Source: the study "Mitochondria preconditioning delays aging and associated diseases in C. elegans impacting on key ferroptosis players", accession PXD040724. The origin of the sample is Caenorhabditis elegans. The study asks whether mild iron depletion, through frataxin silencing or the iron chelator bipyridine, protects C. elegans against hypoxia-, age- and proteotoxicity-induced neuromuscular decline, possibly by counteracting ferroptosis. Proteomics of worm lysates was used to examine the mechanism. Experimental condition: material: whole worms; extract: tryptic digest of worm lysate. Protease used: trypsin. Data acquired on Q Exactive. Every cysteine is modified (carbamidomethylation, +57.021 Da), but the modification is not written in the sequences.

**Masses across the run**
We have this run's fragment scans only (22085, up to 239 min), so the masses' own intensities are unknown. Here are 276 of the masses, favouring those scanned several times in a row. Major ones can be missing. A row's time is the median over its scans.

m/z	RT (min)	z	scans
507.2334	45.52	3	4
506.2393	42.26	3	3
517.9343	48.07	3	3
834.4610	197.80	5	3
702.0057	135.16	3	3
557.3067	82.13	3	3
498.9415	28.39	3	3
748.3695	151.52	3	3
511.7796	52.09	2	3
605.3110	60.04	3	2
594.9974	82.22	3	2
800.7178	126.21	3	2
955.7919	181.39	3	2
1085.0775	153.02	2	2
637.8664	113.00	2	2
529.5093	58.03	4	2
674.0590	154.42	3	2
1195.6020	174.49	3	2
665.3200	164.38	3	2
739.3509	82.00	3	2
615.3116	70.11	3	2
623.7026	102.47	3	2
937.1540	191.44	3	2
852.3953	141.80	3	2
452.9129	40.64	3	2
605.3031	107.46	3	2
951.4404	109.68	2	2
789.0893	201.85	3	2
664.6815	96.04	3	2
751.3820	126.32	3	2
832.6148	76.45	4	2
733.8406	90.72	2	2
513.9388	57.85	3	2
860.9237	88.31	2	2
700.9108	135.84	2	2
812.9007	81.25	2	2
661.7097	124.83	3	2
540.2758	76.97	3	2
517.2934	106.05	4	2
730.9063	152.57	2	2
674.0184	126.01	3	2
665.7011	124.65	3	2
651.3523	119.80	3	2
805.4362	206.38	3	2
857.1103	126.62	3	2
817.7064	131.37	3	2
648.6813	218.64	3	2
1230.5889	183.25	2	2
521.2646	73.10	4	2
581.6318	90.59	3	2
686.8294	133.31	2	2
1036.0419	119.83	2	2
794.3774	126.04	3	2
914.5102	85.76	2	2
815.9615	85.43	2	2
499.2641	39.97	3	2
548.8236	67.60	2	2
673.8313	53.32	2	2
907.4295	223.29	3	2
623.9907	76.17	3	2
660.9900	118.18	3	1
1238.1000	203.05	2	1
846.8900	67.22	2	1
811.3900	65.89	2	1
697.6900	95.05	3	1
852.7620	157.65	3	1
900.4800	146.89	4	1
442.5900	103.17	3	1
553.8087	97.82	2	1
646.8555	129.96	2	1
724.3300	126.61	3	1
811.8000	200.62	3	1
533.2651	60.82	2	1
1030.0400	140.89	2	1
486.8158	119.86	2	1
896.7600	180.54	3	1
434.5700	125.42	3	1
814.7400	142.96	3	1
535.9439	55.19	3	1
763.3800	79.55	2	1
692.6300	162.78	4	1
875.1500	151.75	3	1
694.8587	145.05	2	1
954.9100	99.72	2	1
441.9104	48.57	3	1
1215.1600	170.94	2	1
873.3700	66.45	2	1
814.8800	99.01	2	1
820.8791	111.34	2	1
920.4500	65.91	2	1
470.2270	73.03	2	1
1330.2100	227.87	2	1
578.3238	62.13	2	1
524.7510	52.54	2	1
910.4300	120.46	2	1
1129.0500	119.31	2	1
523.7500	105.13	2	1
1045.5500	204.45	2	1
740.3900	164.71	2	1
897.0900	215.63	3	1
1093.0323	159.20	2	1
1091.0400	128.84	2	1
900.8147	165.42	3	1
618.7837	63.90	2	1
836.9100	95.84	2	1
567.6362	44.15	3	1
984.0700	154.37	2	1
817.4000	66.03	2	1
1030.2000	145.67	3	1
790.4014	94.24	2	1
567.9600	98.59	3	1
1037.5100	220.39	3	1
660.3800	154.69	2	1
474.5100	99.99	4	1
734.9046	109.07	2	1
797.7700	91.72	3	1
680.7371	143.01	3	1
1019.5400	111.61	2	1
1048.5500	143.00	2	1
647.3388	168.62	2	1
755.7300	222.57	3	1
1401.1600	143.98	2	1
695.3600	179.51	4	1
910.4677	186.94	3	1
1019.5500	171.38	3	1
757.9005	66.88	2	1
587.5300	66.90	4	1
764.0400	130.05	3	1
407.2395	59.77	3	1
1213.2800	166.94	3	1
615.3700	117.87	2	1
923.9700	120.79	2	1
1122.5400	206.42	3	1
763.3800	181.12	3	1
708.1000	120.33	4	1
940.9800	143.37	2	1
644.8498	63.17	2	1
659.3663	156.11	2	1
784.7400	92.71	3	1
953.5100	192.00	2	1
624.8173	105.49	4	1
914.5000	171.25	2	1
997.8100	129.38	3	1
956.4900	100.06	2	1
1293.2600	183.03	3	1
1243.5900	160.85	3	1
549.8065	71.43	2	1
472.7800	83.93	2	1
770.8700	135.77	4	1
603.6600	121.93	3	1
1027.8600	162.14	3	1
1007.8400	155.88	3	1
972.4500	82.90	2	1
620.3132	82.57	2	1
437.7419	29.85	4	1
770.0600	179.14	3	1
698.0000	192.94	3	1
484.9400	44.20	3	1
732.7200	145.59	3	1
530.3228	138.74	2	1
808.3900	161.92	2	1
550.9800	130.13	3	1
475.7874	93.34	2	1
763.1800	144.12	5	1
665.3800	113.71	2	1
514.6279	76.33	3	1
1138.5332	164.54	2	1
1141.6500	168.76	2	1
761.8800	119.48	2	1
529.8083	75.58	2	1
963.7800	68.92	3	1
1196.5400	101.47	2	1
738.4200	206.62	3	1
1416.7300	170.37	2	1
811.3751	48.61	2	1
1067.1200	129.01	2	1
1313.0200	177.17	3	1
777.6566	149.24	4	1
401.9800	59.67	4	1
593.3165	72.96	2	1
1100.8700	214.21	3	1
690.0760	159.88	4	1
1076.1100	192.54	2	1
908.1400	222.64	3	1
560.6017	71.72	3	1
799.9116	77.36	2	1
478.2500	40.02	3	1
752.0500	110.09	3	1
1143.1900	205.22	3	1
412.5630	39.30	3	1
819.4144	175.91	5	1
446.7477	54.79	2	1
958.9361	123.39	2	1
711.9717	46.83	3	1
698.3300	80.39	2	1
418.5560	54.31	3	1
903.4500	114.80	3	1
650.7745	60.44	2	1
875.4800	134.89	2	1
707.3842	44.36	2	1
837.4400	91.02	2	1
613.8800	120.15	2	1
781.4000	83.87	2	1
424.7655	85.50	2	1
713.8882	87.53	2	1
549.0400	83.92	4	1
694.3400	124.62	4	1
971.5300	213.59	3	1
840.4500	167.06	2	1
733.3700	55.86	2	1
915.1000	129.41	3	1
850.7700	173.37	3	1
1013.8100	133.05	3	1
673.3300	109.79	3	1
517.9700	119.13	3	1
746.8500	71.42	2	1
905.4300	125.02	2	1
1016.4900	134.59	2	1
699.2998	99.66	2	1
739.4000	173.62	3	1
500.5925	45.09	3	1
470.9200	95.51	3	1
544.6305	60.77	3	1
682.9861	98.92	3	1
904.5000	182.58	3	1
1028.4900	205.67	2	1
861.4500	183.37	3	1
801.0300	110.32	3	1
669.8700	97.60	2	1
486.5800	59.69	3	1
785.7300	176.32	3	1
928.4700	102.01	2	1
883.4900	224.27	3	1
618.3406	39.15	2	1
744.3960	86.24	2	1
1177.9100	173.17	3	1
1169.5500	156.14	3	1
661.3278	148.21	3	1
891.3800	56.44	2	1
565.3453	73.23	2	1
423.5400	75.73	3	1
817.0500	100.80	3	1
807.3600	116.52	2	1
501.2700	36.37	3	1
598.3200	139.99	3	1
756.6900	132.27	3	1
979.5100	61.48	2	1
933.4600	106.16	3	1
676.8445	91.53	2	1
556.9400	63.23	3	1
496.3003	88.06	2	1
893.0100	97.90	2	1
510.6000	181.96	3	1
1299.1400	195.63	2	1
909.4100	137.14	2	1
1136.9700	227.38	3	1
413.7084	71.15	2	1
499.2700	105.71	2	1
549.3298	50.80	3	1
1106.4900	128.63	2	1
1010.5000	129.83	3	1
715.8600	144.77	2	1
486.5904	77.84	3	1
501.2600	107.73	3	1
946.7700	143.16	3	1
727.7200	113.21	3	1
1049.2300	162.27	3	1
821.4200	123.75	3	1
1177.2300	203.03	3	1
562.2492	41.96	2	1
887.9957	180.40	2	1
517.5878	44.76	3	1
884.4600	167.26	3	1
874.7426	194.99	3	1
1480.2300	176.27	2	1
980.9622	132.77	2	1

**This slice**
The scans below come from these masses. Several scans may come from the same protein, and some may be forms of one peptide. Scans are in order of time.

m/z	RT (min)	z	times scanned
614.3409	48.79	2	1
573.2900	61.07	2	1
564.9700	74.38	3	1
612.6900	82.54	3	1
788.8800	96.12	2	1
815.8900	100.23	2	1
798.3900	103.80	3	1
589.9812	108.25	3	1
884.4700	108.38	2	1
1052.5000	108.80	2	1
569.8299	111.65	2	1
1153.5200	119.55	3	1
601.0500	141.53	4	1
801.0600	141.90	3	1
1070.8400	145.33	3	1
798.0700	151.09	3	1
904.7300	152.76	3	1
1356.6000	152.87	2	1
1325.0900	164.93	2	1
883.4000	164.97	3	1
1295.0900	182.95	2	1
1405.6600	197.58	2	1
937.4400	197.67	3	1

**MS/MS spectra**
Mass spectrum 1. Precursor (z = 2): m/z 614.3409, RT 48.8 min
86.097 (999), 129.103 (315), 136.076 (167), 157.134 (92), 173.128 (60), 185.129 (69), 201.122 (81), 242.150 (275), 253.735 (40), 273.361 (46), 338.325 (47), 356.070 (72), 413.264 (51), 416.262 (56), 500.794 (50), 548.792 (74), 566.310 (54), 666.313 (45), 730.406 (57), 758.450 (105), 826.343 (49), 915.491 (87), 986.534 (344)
Suggested sequence: IQAGQSNIQLR
Confidence in the match: strong, 90%
From: Carboxypeptidase (ctsa-2, Q94269)
Assigned peaks:
m/z 416.262: y3
m/z 730.406: y6
m/z 915.491: y8
m/z 986.534: y9
m/z 242.150: b2
m/z 548.792: y10-H2O++
m/z 86.097: Imm-L/I

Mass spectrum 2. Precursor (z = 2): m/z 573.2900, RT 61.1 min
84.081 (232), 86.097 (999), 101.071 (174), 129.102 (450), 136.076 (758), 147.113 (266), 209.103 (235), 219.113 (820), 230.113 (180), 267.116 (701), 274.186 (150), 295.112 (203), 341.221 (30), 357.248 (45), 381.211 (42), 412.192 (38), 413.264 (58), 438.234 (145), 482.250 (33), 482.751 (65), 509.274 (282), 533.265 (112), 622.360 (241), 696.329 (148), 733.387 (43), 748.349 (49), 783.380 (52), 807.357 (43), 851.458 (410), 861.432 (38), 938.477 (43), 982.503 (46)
Suggested sequence: YMTQIAGYAK
Confidence in the match: very strong, 99%
From: Carboxypeptidase (ctsa-2, Q94269)
Assigned peaks:
m/z 147.113: y1
m/z 381.211: y3
m/z 438.234: y4
m/z 509.274: y5
m/z 622.360: y6
m/z 851.458: y8
m/z 982.503: y9
m/z 295.112: b2
m/z 129.102: y1-H2O
m/z 733.387: y7-NH3
m/z 482.751: y9-H2O++
m/z 267.116: a2
m/z 230.113: int. TQ
m/z 84.081: Imm-K-NH3
m/z 86.097: Imm-L/I
m/z 101.071: Imm-Q
m/z 136.076: Imm-Y

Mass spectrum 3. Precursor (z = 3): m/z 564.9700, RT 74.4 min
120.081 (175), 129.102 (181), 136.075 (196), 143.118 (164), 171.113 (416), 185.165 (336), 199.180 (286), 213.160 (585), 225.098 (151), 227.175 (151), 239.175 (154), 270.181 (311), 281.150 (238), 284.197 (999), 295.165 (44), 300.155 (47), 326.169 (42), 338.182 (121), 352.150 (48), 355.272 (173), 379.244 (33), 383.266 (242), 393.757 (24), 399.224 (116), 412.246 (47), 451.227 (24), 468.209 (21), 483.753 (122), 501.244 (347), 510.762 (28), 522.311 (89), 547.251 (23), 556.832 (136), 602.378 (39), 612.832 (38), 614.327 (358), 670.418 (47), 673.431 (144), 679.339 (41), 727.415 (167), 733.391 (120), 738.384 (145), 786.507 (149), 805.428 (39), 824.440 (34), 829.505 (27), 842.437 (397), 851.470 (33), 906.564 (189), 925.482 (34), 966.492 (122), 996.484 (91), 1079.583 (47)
Suggested sequence: KHLTNSGIDLLYYR
Confidence in the match: strong, 90%
From: Carboxypeptidase (ctsa-2, Q94269)
Assigned peaks:
m/z 338.182: y2
m/z 501.244: y3
m/z 614.327: y4
m/z 727.415: y5
m/z 842.437: y6
m/z 379.244: b3
m/z 738.384: b7
m/z 851.470: b8
m/z 966.492: b9
m/z 483.753: b9++
m/z 1079.583: b10
m/z 399.224: int. GIDL
m/z 136.075: Imm-Y

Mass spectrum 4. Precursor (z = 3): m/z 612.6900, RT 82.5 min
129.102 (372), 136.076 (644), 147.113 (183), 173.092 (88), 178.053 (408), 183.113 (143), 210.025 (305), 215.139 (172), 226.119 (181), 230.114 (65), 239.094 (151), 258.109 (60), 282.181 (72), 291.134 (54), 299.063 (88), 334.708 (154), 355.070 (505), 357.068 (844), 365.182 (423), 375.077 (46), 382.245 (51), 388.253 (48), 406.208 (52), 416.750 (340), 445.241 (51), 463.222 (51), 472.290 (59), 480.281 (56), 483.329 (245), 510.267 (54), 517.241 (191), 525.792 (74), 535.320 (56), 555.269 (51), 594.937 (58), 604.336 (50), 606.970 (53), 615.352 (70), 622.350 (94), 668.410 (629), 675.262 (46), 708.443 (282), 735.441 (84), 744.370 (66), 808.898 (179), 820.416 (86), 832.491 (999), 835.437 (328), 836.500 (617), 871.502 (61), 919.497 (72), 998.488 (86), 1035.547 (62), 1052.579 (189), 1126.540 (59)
Suggested sequence: KQLLPQYQPAPVTVPR via the M+1 peak
Confidence in the match: strong, 90%
From: Carboxypeptidase (ctsa-2, Q94269)
Assigned peaks:
m/z 472.290: y4
m/z 668.410: y6
m/z 334.708: y6++
m/z 836.500: y8
m/z 483.329: b4
m/z 708.443: b6
m/z 871.502: b7
m/z 282.181: b5-NH3++
m/z 517.241: int. PQYQ
m/z 136.076: Imm-Y

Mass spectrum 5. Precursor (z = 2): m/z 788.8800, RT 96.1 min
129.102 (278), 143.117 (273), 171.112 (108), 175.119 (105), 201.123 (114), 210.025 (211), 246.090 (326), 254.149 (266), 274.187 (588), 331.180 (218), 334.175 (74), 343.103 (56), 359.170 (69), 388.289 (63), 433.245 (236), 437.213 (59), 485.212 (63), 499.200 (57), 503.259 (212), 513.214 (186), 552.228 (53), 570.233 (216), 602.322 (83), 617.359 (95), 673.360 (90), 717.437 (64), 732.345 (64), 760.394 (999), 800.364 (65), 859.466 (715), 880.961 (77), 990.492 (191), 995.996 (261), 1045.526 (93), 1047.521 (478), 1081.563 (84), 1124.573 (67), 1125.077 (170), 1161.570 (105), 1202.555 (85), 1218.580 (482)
Suggested sequence: GMGIGNGMVSAVNDVR
Confidence in the match: very strong, 99%
From: Carboxypeptidase (ctsa-2, Q94269)
Assigned peaks:
m/z 175.119: y1
m/z 274.187: y2
m/z 503.259: y4
m/z 602.322: y5
m/z 673.360: y6
m/z 760.394: y7
m/z 859.466: y8
m/z 990.492: y9
m/z 1047.521: y10
m/z 1161.570: y11
m/z 1218.580: y12
m/z 246.090: b3
m/z 359.170: b4
m/z 513.214: b6-NH3
m/z 570.233: b7-NH3
m/z 331.180: a4
m/z 143.117: int. GI-CO
m/z 171.112: int. GI

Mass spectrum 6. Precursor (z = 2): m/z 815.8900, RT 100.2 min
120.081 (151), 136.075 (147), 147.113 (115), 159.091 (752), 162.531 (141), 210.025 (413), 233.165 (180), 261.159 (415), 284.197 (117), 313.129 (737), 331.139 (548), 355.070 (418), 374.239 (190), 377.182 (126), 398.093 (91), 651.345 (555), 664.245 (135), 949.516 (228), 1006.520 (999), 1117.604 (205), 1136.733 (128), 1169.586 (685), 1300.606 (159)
Suggested sequence: GSWMYGGQIGGYVQK
Confidence in the match: very strong, 99%
From: Carboxypeptidase (ctsa-2, Q94269)
Assigned peaks:
m/z 147.113: y1
m/z 374.239: y3
m/z 651.345: y6
m/z 949.516: y9
m/z 1169.586: y11
m/z 331.139: b3
m/z 313.129: b3-H2O
m/z 377.182: int. GGYV
m/z 136.075: Imm-Y
m/z 159.091: Imm-W

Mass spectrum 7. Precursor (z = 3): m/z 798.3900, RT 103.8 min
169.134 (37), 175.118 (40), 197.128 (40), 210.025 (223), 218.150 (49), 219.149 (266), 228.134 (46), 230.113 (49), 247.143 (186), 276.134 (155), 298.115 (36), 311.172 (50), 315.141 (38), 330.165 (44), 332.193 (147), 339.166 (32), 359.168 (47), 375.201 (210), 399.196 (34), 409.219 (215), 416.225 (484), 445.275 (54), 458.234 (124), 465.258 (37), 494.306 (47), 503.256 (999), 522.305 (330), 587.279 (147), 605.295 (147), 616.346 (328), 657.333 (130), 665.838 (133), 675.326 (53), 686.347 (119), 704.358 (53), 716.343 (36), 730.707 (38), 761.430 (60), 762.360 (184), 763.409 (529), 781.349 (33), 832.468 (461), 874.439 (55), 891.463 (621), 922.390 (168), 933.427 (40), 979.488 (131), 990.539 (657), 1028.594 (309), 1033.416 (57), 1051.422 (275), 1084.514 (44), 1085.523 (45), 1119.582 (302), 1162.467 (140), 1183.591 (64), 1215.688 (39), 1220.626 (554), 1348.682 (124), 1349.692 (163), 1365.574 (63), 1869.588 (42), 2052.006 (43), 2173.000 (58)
Suggested sequence: SALHIPAAAPVWQECSDDINAK
Confidence in the match: very strong, 99%
From: Carboxypeptidase (ctsa-2, Q94269)
Assigned peaks:
m/z 218.150: y2
m/z 332.193: y3
m/z 445.275: y4
m/z 675.326: y6
m/z 762.360: y7
m/z 922.390: y8
m/z 1051.422: y9
m/z 1365.574: y11
m/z 781.349: y13++
m/z 409.219: b4
m/z 522.305: b5
m/z 761.430: b8
m/z 832.468: b9
m/z 465.258: b10++
m/z 1028.594: b11
m/z 657.333: y6-H2O
m/z 1033.416: y9-H2O
m/z 1162.467: y10-NH3
m/z 494.306: a5
m/z 311.172: int. PAAA
Probable second peptide in the scan: VFQTEVQFISPSGR (2+), giving y1 175.118, b2 247.143, b3 375.201, y4 416.225, y5 503.256, b5 605.295, b6 704.358, y7 763.409, y8 891.463, b8 979.488, y9 990.539, y10 1119.582, y11 1220.626, y12 1348.682

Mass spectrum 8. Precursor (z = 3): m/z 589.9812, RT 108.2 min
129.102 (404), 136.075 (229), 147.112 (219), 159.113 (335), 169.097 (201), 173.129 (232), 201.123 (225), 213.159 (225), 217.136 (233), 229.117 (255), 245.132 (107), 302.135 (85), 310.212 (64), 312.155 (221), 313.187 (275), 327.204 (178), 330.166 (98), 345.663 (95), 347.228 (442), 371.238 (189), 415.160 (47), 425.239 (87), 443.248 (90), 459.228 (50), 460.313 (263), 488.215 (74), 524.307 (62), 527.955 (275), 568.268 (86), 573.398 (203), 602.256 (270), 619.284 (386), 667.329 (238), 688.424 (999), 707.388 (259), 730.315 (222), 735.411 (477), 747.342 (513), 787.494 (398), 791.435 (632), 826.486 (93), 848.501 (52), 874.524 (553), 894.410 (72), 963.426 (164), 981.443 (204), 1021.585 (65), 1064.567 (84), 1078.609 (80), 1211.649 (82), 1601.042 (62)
Suggested sequence: KFDNNAGFSVDLITVK
Confidence in the match: very strong, 99%
From: Carboxypeptidase (ctsa-2, Q94269)
Assigned peaks:
m/z 147.112: y1
m/z 347.228: y3
m/z 460.313: y4
m/z 573.398: y5
m/z 688.424: y6
m/z 787.494: y7
m/z 874.524: y8
m/z 1021.585: y9
m/z 1078.609: y10
m/z 619.284: b5
m/z 345.663: b6++
m/z 747.342: b7
m/z 894.410: b8
m/z 981.443: b9
m/z 129.102: y1-H2O
m/z 488.215: b4-NH3
m/z 602.256: b5-NH3
m/z 730.315: b7-NH3
m/z 963.426: b9-H2O
m/z 173.129: int. TV-CO
m/z 201.123: int. TV
m/z 229.117: int. DL
m/z 302.135: int. SVD
m/z 415.160: int. DNNA
m/z 443.248: int. DLIT

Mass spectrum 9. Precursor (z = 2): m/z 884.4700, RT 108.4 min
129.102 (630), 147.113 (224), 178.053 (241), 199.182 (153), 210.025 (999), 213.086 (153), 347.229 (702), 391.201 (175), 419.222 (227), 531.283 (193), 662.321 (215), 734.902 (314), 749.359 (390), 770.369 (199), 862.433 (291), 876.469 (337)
Suggested sequence: KFDNNAGFSVDLITVK
Confidence in the match: weak, 60%
From: Carboxypeptidase (ctsa-2, Q94269), if the peptide is right
Assigned peaks:
m/z 147.113: y1
m/z 347.229: y3
m/z 391.201: b3
m/z 129.102: y1-H2O

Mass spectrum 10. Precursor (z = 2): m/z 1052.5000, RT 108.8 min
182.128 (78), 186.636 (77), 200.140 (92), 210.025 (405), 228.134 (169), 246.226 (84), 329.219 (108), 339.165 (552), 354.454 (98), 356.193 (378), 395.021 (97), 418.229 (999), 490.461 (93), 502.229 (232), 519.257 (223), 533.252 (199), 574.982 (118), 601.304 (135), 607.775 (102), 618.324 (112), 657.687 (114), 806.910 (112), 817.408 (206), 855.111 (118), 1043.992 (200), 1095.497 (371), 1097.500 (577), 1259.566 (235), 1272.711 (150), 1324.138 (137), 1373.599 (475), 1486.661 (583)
Suggested sequence: QVQYVIDYYDGGAVDPSSK
Confidence in the match: very strong, 99%
From: Probable holocytochrome-c-type synthase (cchl-1, P53703)
Assigned peaks:
m/z 418.229: y4
m/z 533.252: y5
m/z 817.408: y9
m/z 1095.497: y11
m/z 1373.599: y13
m/z 1486.661: y14
m/z 228.134: b2
m/z 356.193: b3
m/z 519.257: b4
m/z 618.324: b5
m/z 339.165: b3-NH3
m/z 502.229: b4-NH3
m/z 601.304: b5-NH3
m/z 200.140: a2
m/z 1043.992: precursor-NH3++

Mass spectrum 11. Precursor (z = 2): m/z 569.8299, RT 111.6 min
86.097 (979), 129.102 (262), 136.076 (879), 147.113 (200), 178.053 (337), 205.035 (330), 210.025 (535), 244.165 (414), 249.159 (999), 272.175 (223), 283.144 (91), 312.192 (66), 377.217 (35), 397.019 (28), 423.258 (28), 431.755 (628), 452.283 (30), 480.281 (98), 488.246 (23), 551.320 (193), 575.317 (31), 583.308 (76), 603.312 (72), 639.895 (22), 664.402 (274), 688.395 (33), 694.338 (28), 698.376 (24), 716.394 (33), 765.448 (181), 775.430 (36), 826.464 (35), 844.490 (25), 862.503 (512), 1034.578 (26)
Suggested sequence: YIPTLAGYLK
Confidence in the match: very strong, 99%
From: Carboxypeptidase (ctsa-2, Q94269)
Assigned peaks:
m/z 147.113: y1
m/z 423.258: y3
m/z 480.281: y4
m/z 551.320: y5
m/z 664.402: y6
m/z 765.448: y7
m/z 862.503: y8
m/z 431.755: y8++
m/z 716.394: b7
m/z 129.102: y1-H2O
m/z 844.490: y8-H2O
m/z 249.159: a2
m/z 312.192: int. IPT
m/z 603.312: int. PTLAGY
m/z 86.097: Imm-L/I
m/z 136.076: Imm-Y

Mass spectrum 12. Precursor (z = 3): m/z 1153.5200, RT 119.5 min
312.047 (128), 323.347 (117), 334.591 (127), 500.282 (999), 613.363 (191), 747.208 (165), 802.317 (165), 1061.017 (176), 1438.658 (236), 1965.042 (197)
Suggested sequence: KINYQSTDANGGFTCFSGASSENYMNLPEVR via the M+1 peak
Confidence in the match: very weak, 25%
Could also be: KINYQSTDAN(+0.98)GGFTCFSGASSENYMNLPEVR [very weak, 25%]; KIN(+0.98)YQSTDANGGFTCFSGASSENYMNLPEVR [very weak, 5%]
From: Carboxypeptidase (ctsa-2, Q94269), if the peptide is right
Assigned peaks (top candidate):
m/z 500.282: y4
m/z 613.363: y5
m/z 1438.658: y12

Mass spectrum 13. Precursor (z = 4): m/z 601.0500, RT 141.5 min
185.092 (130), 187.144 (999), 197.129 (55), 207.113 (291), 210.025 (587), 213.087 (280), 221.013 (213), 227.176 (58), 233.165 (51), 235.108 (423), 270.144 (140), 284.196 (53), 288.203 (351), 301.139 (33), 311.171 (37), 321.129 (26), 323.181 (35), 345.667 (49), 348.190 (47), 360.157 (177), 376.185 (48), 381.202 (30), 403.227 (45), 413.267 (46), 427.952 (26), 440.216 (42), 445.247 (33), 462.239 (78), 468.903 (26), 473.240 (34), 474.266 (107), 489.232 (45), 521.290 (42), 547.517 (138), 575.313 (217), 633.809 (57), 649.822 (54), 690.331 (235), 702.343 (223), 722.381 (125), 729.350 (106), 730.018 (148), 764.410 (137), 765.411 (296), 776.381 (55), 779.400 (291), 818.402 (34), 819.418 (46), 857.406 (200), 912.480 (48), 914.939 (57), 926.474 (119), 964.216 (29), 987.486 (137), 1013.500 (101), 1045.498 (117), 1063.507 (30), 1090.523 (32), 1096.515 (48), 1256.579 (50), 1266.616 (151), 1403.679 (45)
Suggested sequence: TLPDFLYFHGIYDKPMWEK via the M+1 peak
Confidence in the match: strong, 90%
From: Carboxypeptidase (ctsa-2, Q94269)
Assigned peaks:
m/z 462.239: y3
m/z 690.331: y5
m/z 345.667: y5++
m/z 1096.515: y8
m/z 1266.616: y10
m/z 633.809: y10++
m/z 1403.679: y11
m/z 702.343: y11++
m/z 857.406: y13++
m/z 987.486: y15++
m/z 729.350: y17+++
m/z 197.129: b2-H2O
m/z 187.144: a2
m/z 284.196: a3
m/z 360.157: int. PDF
m/z 376.185: int. DFL
m/z 473.240: int. LPDF

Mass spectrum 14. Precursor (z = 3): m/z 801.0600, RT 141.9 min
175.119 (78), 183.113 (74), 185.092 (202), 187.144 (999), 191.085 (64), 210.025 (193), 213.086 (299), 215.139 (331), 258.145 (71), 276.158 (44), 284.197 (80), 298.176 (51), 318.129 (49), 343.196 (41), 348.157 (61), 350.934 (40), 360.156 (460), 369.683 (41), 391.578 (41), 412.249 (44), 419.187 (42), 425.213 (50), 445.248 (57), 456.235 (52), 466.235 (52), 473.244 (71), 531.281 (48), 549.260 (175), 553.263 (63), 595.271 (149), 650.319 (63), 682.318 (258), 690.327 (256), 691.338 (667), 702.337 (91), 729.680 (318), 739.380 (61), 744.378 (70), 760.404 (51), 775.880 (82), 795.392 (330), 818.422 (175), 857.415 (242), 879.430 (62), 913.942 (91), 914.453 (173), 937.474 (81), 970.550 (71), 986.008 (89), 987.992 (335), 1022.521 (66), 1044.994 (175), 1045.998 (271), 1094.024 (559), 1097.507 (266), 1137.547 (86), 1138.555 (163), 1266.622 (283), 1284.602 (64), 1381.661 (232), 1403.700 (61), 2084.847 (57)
Suggested sequence: TLPDFLYFHGIYDKPMWEK via the M+1 peak
Confidence in the match: very strong, 99%
From: Carboxypeptidase (ctsa-2, Q94269)
Assigned peaks:
m/z 276.158: y2
m/z 690.327: y5
m/z 818.422: y6
m/z 1266.622: y10
m/z 1403.700: y11
m/z 702.337: y11++
m/z 775.880: y12++
m/z 857.415: y13++
m/z 913.942: y14++
m/z 1044.994: y16++
m/z 215.139: b2
m/z 258.145: y2-H2O
m/z 187.144: a2
m/z 284.197: a3
m/z 360.156: int. PDF

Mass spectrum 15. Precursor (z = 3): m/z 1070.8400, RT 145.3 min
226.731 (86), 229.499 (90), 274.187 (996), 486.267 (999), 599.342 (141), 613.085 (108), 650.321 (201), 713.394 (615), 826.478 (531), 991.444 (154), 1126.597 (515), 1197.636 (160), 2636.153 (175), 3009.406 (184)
Suggested sequence: ISTSSTDNQGGLACYGTTQAANWINLPDVR
Confidence in the match: strong, 90%
From: Carboxypeptidase (ctsa-2, Q94269)
Assigned peaks:
m/z 274.187: y2
m/z 486.267: y4
m/z 713.394: y6
m/z 826.478: y7
m/z 1126.597: y9
m/z 1197.636: y10

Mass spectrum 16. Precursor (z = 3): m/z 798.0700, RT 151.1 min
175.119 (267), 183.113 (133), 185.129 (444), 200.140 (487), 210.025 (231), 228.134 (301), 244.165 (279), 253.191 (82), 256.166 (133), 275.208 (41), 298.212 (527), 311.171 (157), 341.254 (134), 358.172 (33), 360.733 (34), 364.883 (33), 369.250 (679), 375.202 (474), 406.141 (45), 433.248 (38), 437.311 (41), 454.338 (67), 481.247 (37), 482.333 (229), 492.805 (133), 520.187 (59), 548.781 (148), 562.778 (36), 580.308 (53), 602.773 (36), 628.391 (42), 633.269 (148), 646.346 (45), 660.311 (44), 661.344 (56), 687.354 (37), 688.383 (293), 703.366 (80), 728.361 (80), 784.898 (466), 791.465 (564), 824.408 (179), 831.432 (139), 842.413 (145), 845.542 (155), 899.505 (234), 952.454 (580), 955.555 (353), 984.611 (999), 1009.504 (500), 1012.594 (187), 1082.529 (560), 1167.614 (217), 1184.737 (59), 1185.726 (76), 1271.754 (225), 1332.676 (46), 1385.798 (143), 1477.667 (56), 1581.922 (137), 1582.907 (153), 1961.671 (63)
Suggested sequence: NLFLGYDLPFDRHDWIVDR via the M+1 peak
Confidence in the match: very strong, 99%
From: Probable holocytochrome-c-type synthase (cchl-1, P53703)
Assigned peaks:
m/z 175.119: y1
m/z 688.383: y5
m/z 548.781: y8++
m/z 728.361: y11++
m/z 784.898: y12++
m/z 842.413: y13++
m/z 952.454: y15++
m/z 1082.529: y17++
m/z 228.134: b2
m/z 375.202: b3
m/z 358.172: b3-NH3
m/z 200.140: a2
m/z 481.247: int. FLGY

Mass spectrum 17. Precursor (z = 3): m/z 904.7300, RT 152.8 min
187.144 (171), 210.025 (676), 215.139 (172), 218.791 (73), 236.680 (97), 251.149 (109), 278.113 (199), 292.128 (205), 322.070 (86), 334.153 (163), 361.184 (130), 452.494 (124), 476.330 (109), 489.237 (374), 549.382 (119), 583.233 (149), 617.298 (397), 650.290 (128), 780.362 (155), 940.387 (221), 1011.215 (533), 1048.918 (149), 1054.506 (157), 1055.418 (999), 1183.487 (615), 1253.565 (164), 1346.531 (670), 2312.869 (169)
Suggested sequence: FWNSLNDVYNIYQDCYQQADR
Confidence in the match: very strong, 99%
From: Carboxypeptidase (ctsa-2, Q94269)
Assigned peaks:
m/z 361.184: y3
m/z 489.237: y4
m/z 617.298: y5
m/z 780.362: y6
m/z 940.387: y7
m/z 1055.418: y8
m/z 1183.487: y9
m/z 1346.531: y10
m/z 334.153: b2
m/z 1253.565: b10
m/z 583.233: y9-H2O++
m/z 278.113: int. YN
m/z 292.128: int. YQ

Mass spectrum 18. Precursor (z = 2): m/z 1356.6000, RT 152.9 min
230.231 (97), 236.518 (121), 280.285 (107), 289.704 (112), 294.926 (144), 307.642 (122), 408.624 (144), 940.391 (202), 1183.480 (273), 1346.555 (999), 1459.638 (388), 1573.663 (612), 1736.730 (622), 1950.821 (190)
Same neutral mass as scan 17, at another charge and at about the same time. Recurring here: scan 17's y7, y9 and y10.
Suggested sequence: FWNSLNDVYNIYQDCYQQADR
Confidence in the match: strong, 90%
From: Carboxypeptidase (ctsa-2, Q94269)
Assigned peaks:
m/z 940.391: y7
m/z 1183.480: y9
m/z 1346.555: y10
m/z 1459.638: y11
m/z 1573.663: y12
m/z 1736.730: y13
m/z 1950.821: y15

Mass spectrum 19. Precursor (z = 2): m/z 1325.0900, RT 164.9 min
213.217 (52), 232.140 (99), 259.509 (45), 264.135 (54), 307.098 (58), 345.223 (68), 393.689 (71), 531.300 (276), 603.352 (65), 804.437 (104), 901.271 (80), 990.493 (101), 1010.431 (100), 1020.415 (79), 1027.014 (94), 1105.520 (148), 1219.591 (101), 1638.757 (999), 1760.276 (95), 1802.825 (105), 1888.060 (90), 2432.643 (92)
Suggested sequence: MSTDALNNYPCYIDDATTAWLGR via the M+1 peak
Confidence in the match: moderate, 80%
Could also be: MSTDALN(+0.98)NYPCYIDDATTAWLGR [very weak, 5%]
From: Carboxypeptidase (ctsa-2, Q94269)
Assigned peaks (top candidate):
m/z 232.140: y2
m/z 345.223: y3
m/z 531.300: y4
m/z 804.437: y7
m/z 990.493: y9
m/z 1105.520: y10
m/z 1638.757: y14
m/z 1010.431: b9

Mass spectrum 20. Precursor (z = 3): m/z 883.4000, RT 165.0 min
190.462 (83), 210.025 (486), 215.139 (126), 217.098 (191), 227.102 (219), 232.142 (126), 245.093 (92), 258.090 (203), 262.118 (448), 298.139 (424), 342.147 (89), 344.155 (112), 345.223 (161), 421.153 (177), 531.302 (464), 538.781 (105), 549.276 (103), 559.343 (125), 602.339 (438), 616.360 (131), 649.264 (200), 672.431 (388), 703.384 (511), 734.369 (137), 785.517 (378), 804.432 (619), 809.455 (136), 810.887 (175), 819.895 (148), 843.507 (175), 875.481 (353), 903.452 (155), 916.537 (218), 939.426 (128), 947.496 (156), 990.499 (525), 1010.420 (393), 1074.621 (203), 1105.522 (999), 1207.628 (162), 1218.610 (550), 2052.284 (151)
Suggested sequence: MSTDALNNYPCYIDDATTAWLGR
Confidence in the match: very strong, 99%
From: Carboxypeptidase (ctsa-2, Q94269)
Assigned peaks:
m/z 232.142: y2
m/z 345.223: y3
m/z 531.302: y4
m/z 602.339: y5
m/z 703.384: y6
m/z 804.432: y7
m/z 875.481: y8
m/z 990.499: y9
m/z 1105.522: y10
m/z 1218.610: y11
m/z 1010.420: b9
m/z 258.090: int. PC
m/z 421.153: int. YPC
m/z 649.264: int. PCYID

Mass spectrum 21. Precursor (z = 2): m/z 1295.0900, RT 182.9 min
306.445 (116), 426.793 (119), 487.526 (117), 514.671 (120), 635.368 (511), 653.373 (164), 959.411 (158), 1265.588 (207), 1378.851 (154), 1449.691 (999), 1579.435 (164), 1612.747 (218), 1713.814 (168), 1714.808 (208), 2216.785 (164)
Suggested sequence: AGTETETWTYPSPQMFWNAMLK
Confidence in the match: weak, 60%
From: Probable holocytochrome-c-type synthase (cchl-1, P53703), if the peptide is right
Assigned peaks:
m/z 1449.691: y12
m/z 1612.747: y13
m/z 1713.814: y14
m/z 959.411: b9-H2O
m/z 1714.808: y14 iso1

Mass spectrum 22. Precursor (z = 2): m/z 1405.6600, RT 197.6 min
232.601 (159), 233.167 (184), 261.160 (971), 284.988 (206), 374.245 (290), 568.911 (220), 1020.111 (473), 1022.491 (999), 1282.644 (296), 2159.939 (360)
Suggested sequence: FLIYNGDVDMACQFLGDQWFLEK via the M+1 peak
Confidence in the match: weak, 40%
Could also be: FLIYN(+0.98)GDVDMACQFLGDQWFLEK [very weak, 15%]
From: Carboxypeptidase (ctsa-2, Q94269), if the peptide is right
Assigned peaks (top candidate):
m/z 1022.491: y8
m/z 1282.644: y10
m/z 261.160: b2
m/z 374.245: b3
m/z 233.167: a2

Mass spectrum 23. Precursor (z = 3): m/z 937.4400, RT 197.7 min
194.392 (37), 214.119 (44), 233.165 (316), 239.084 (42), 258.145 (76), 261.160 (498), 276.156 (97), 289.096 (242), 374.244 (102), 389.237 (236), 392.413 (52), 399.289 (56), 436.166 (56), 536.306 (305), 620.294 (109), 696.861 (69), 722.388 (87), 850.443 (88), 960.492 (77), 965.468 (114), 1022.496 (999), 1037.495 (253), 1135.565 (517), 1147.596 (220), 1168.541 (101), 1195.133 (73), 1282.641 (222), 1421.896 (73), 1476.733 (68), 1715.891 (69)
Suggested sequence: FLIYNGDVDMACQFLGDQWFLEK via the M+1 peak
Confidence in the match: strong, 95%
From: Carboxypeptidase (ctsa-2, Q94269)
Assigned peaks:
m/z 276.156: y2
m/z 389.237: y3
m/z 536.306: y4
m/z 722.388: y5
m/z 850.443: y6
m/z 965.468: y7
m/z 1022.496: y8
m/z 1135.565: y9
m/z 1282.641: y10
m/z 261.160: b2
m/z 374.244: b3
m/z 1037.495: b9
m/z 1168.541: b10
m/z 258.145: y2-H2O
m/z 696.861: y11-H2O++
m/z 233.165: a2
m/z 289.096: int. CQ
m/z 436.166: int. CQF

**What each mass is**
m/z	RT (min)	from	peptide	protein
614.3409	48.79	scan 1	IQAGQSNIQLR	ctsa-2
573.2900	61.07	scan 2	YMTQIAGYAK	ctsa-2
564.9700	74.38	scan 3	KHLTNSGIDLLYYR	ctsa-2
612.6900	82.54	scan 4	KQLLPQYQPAPVTVPR via the M+1 peak	ctsa-2
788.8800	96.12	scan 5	GMGIGNGMVSAVNDVR	ctsa-2
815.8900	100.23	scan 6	GSWMYGGQIGGYVQK	ctsa-2
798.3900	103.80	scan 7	SALHIPAAAPVWQECSDDINAK	ctsa-2
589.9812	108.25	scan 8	KFDNNAGFSVDLITVK	ctsa-2
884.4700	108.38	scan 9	KFDNNAGFSVDLITVK (uncertain)	ctsa-2, if the peptide is right
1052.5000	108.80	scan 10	QVQYVIDYYDGGAVDPSSK	cchl-1
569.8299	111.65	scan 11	YIPTLAGYLK	ctsa-2
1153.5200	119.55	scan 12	KINYQSTDANGGFTCFSGASSENYMNLPEVR via the M+1 peak (only a guess)	ctsa-2, if the peptide is right
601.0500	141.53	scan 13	TLPDFLYFHGIYDKPMWEK via the M+1 peak	ctsa-2
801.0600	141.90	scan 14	TLPDFLYFHGIYDKPMWEK via the M+1 peak	ctsa-2
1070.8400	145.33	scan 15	ISTSSTDNQGGLACYGTTQAANWINLPDVR	ctsa-2
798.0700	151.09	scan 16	NLFLGYDLPFDRHDWIVDR via the M+1 peak	cchl-1
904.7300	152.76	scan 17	FWNSLNDVYNIYQDCYQQADR	ctsa-2
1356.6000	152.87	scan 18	FWNSLNDVYNIYQDCYQQADR	ctsa-2
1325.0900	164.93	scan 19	MSTDALNNYPCYIDDATTAWLGR via the M+1 peak (uncertain)	ctsa-2
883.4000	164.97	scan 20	MSTDALNNYPCYIDDATTAWLGR	ctsa-2
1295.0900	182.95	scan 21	AGTETETWTYPSPQMFWNAMLK (uncertain)	cchl-1, if the peptide is right
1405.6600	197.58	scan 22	FLIYNGDVDMACQFLGDQWFLEK via the M+1 peak (only a guess)	ctsa-2, if the peptide is right
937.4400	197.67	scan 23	FLIYNGDVDMACQFLGDQWFLEK via the M+1 peak	ctsa-2

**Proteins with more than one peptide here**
- Scans 1, 2, 3, 4, 5, 6, 7, 8, 11, 13, 14, 15, 17, 18, 19, 20 and 23: 14 peptides of Carboxypeptidase (ctsa-2, Q94269). These scans cover residues 215-228, 368-390, 395-416, 491-500, 838-858, 883-912, 998-1023, 1534-1556, 1647-1662, 1831-1876 and 2092-2106 of its 2314 residues. Scans 9, 12 and 22 may belong here too.
- Scans 10 and 16: 2 peptides of Probable holocytochrome-c-type synthase (cchl-1, P53703). These scans cover residues 188-206 and 211-229 of its 280 residues. Scan 21 may belong here too.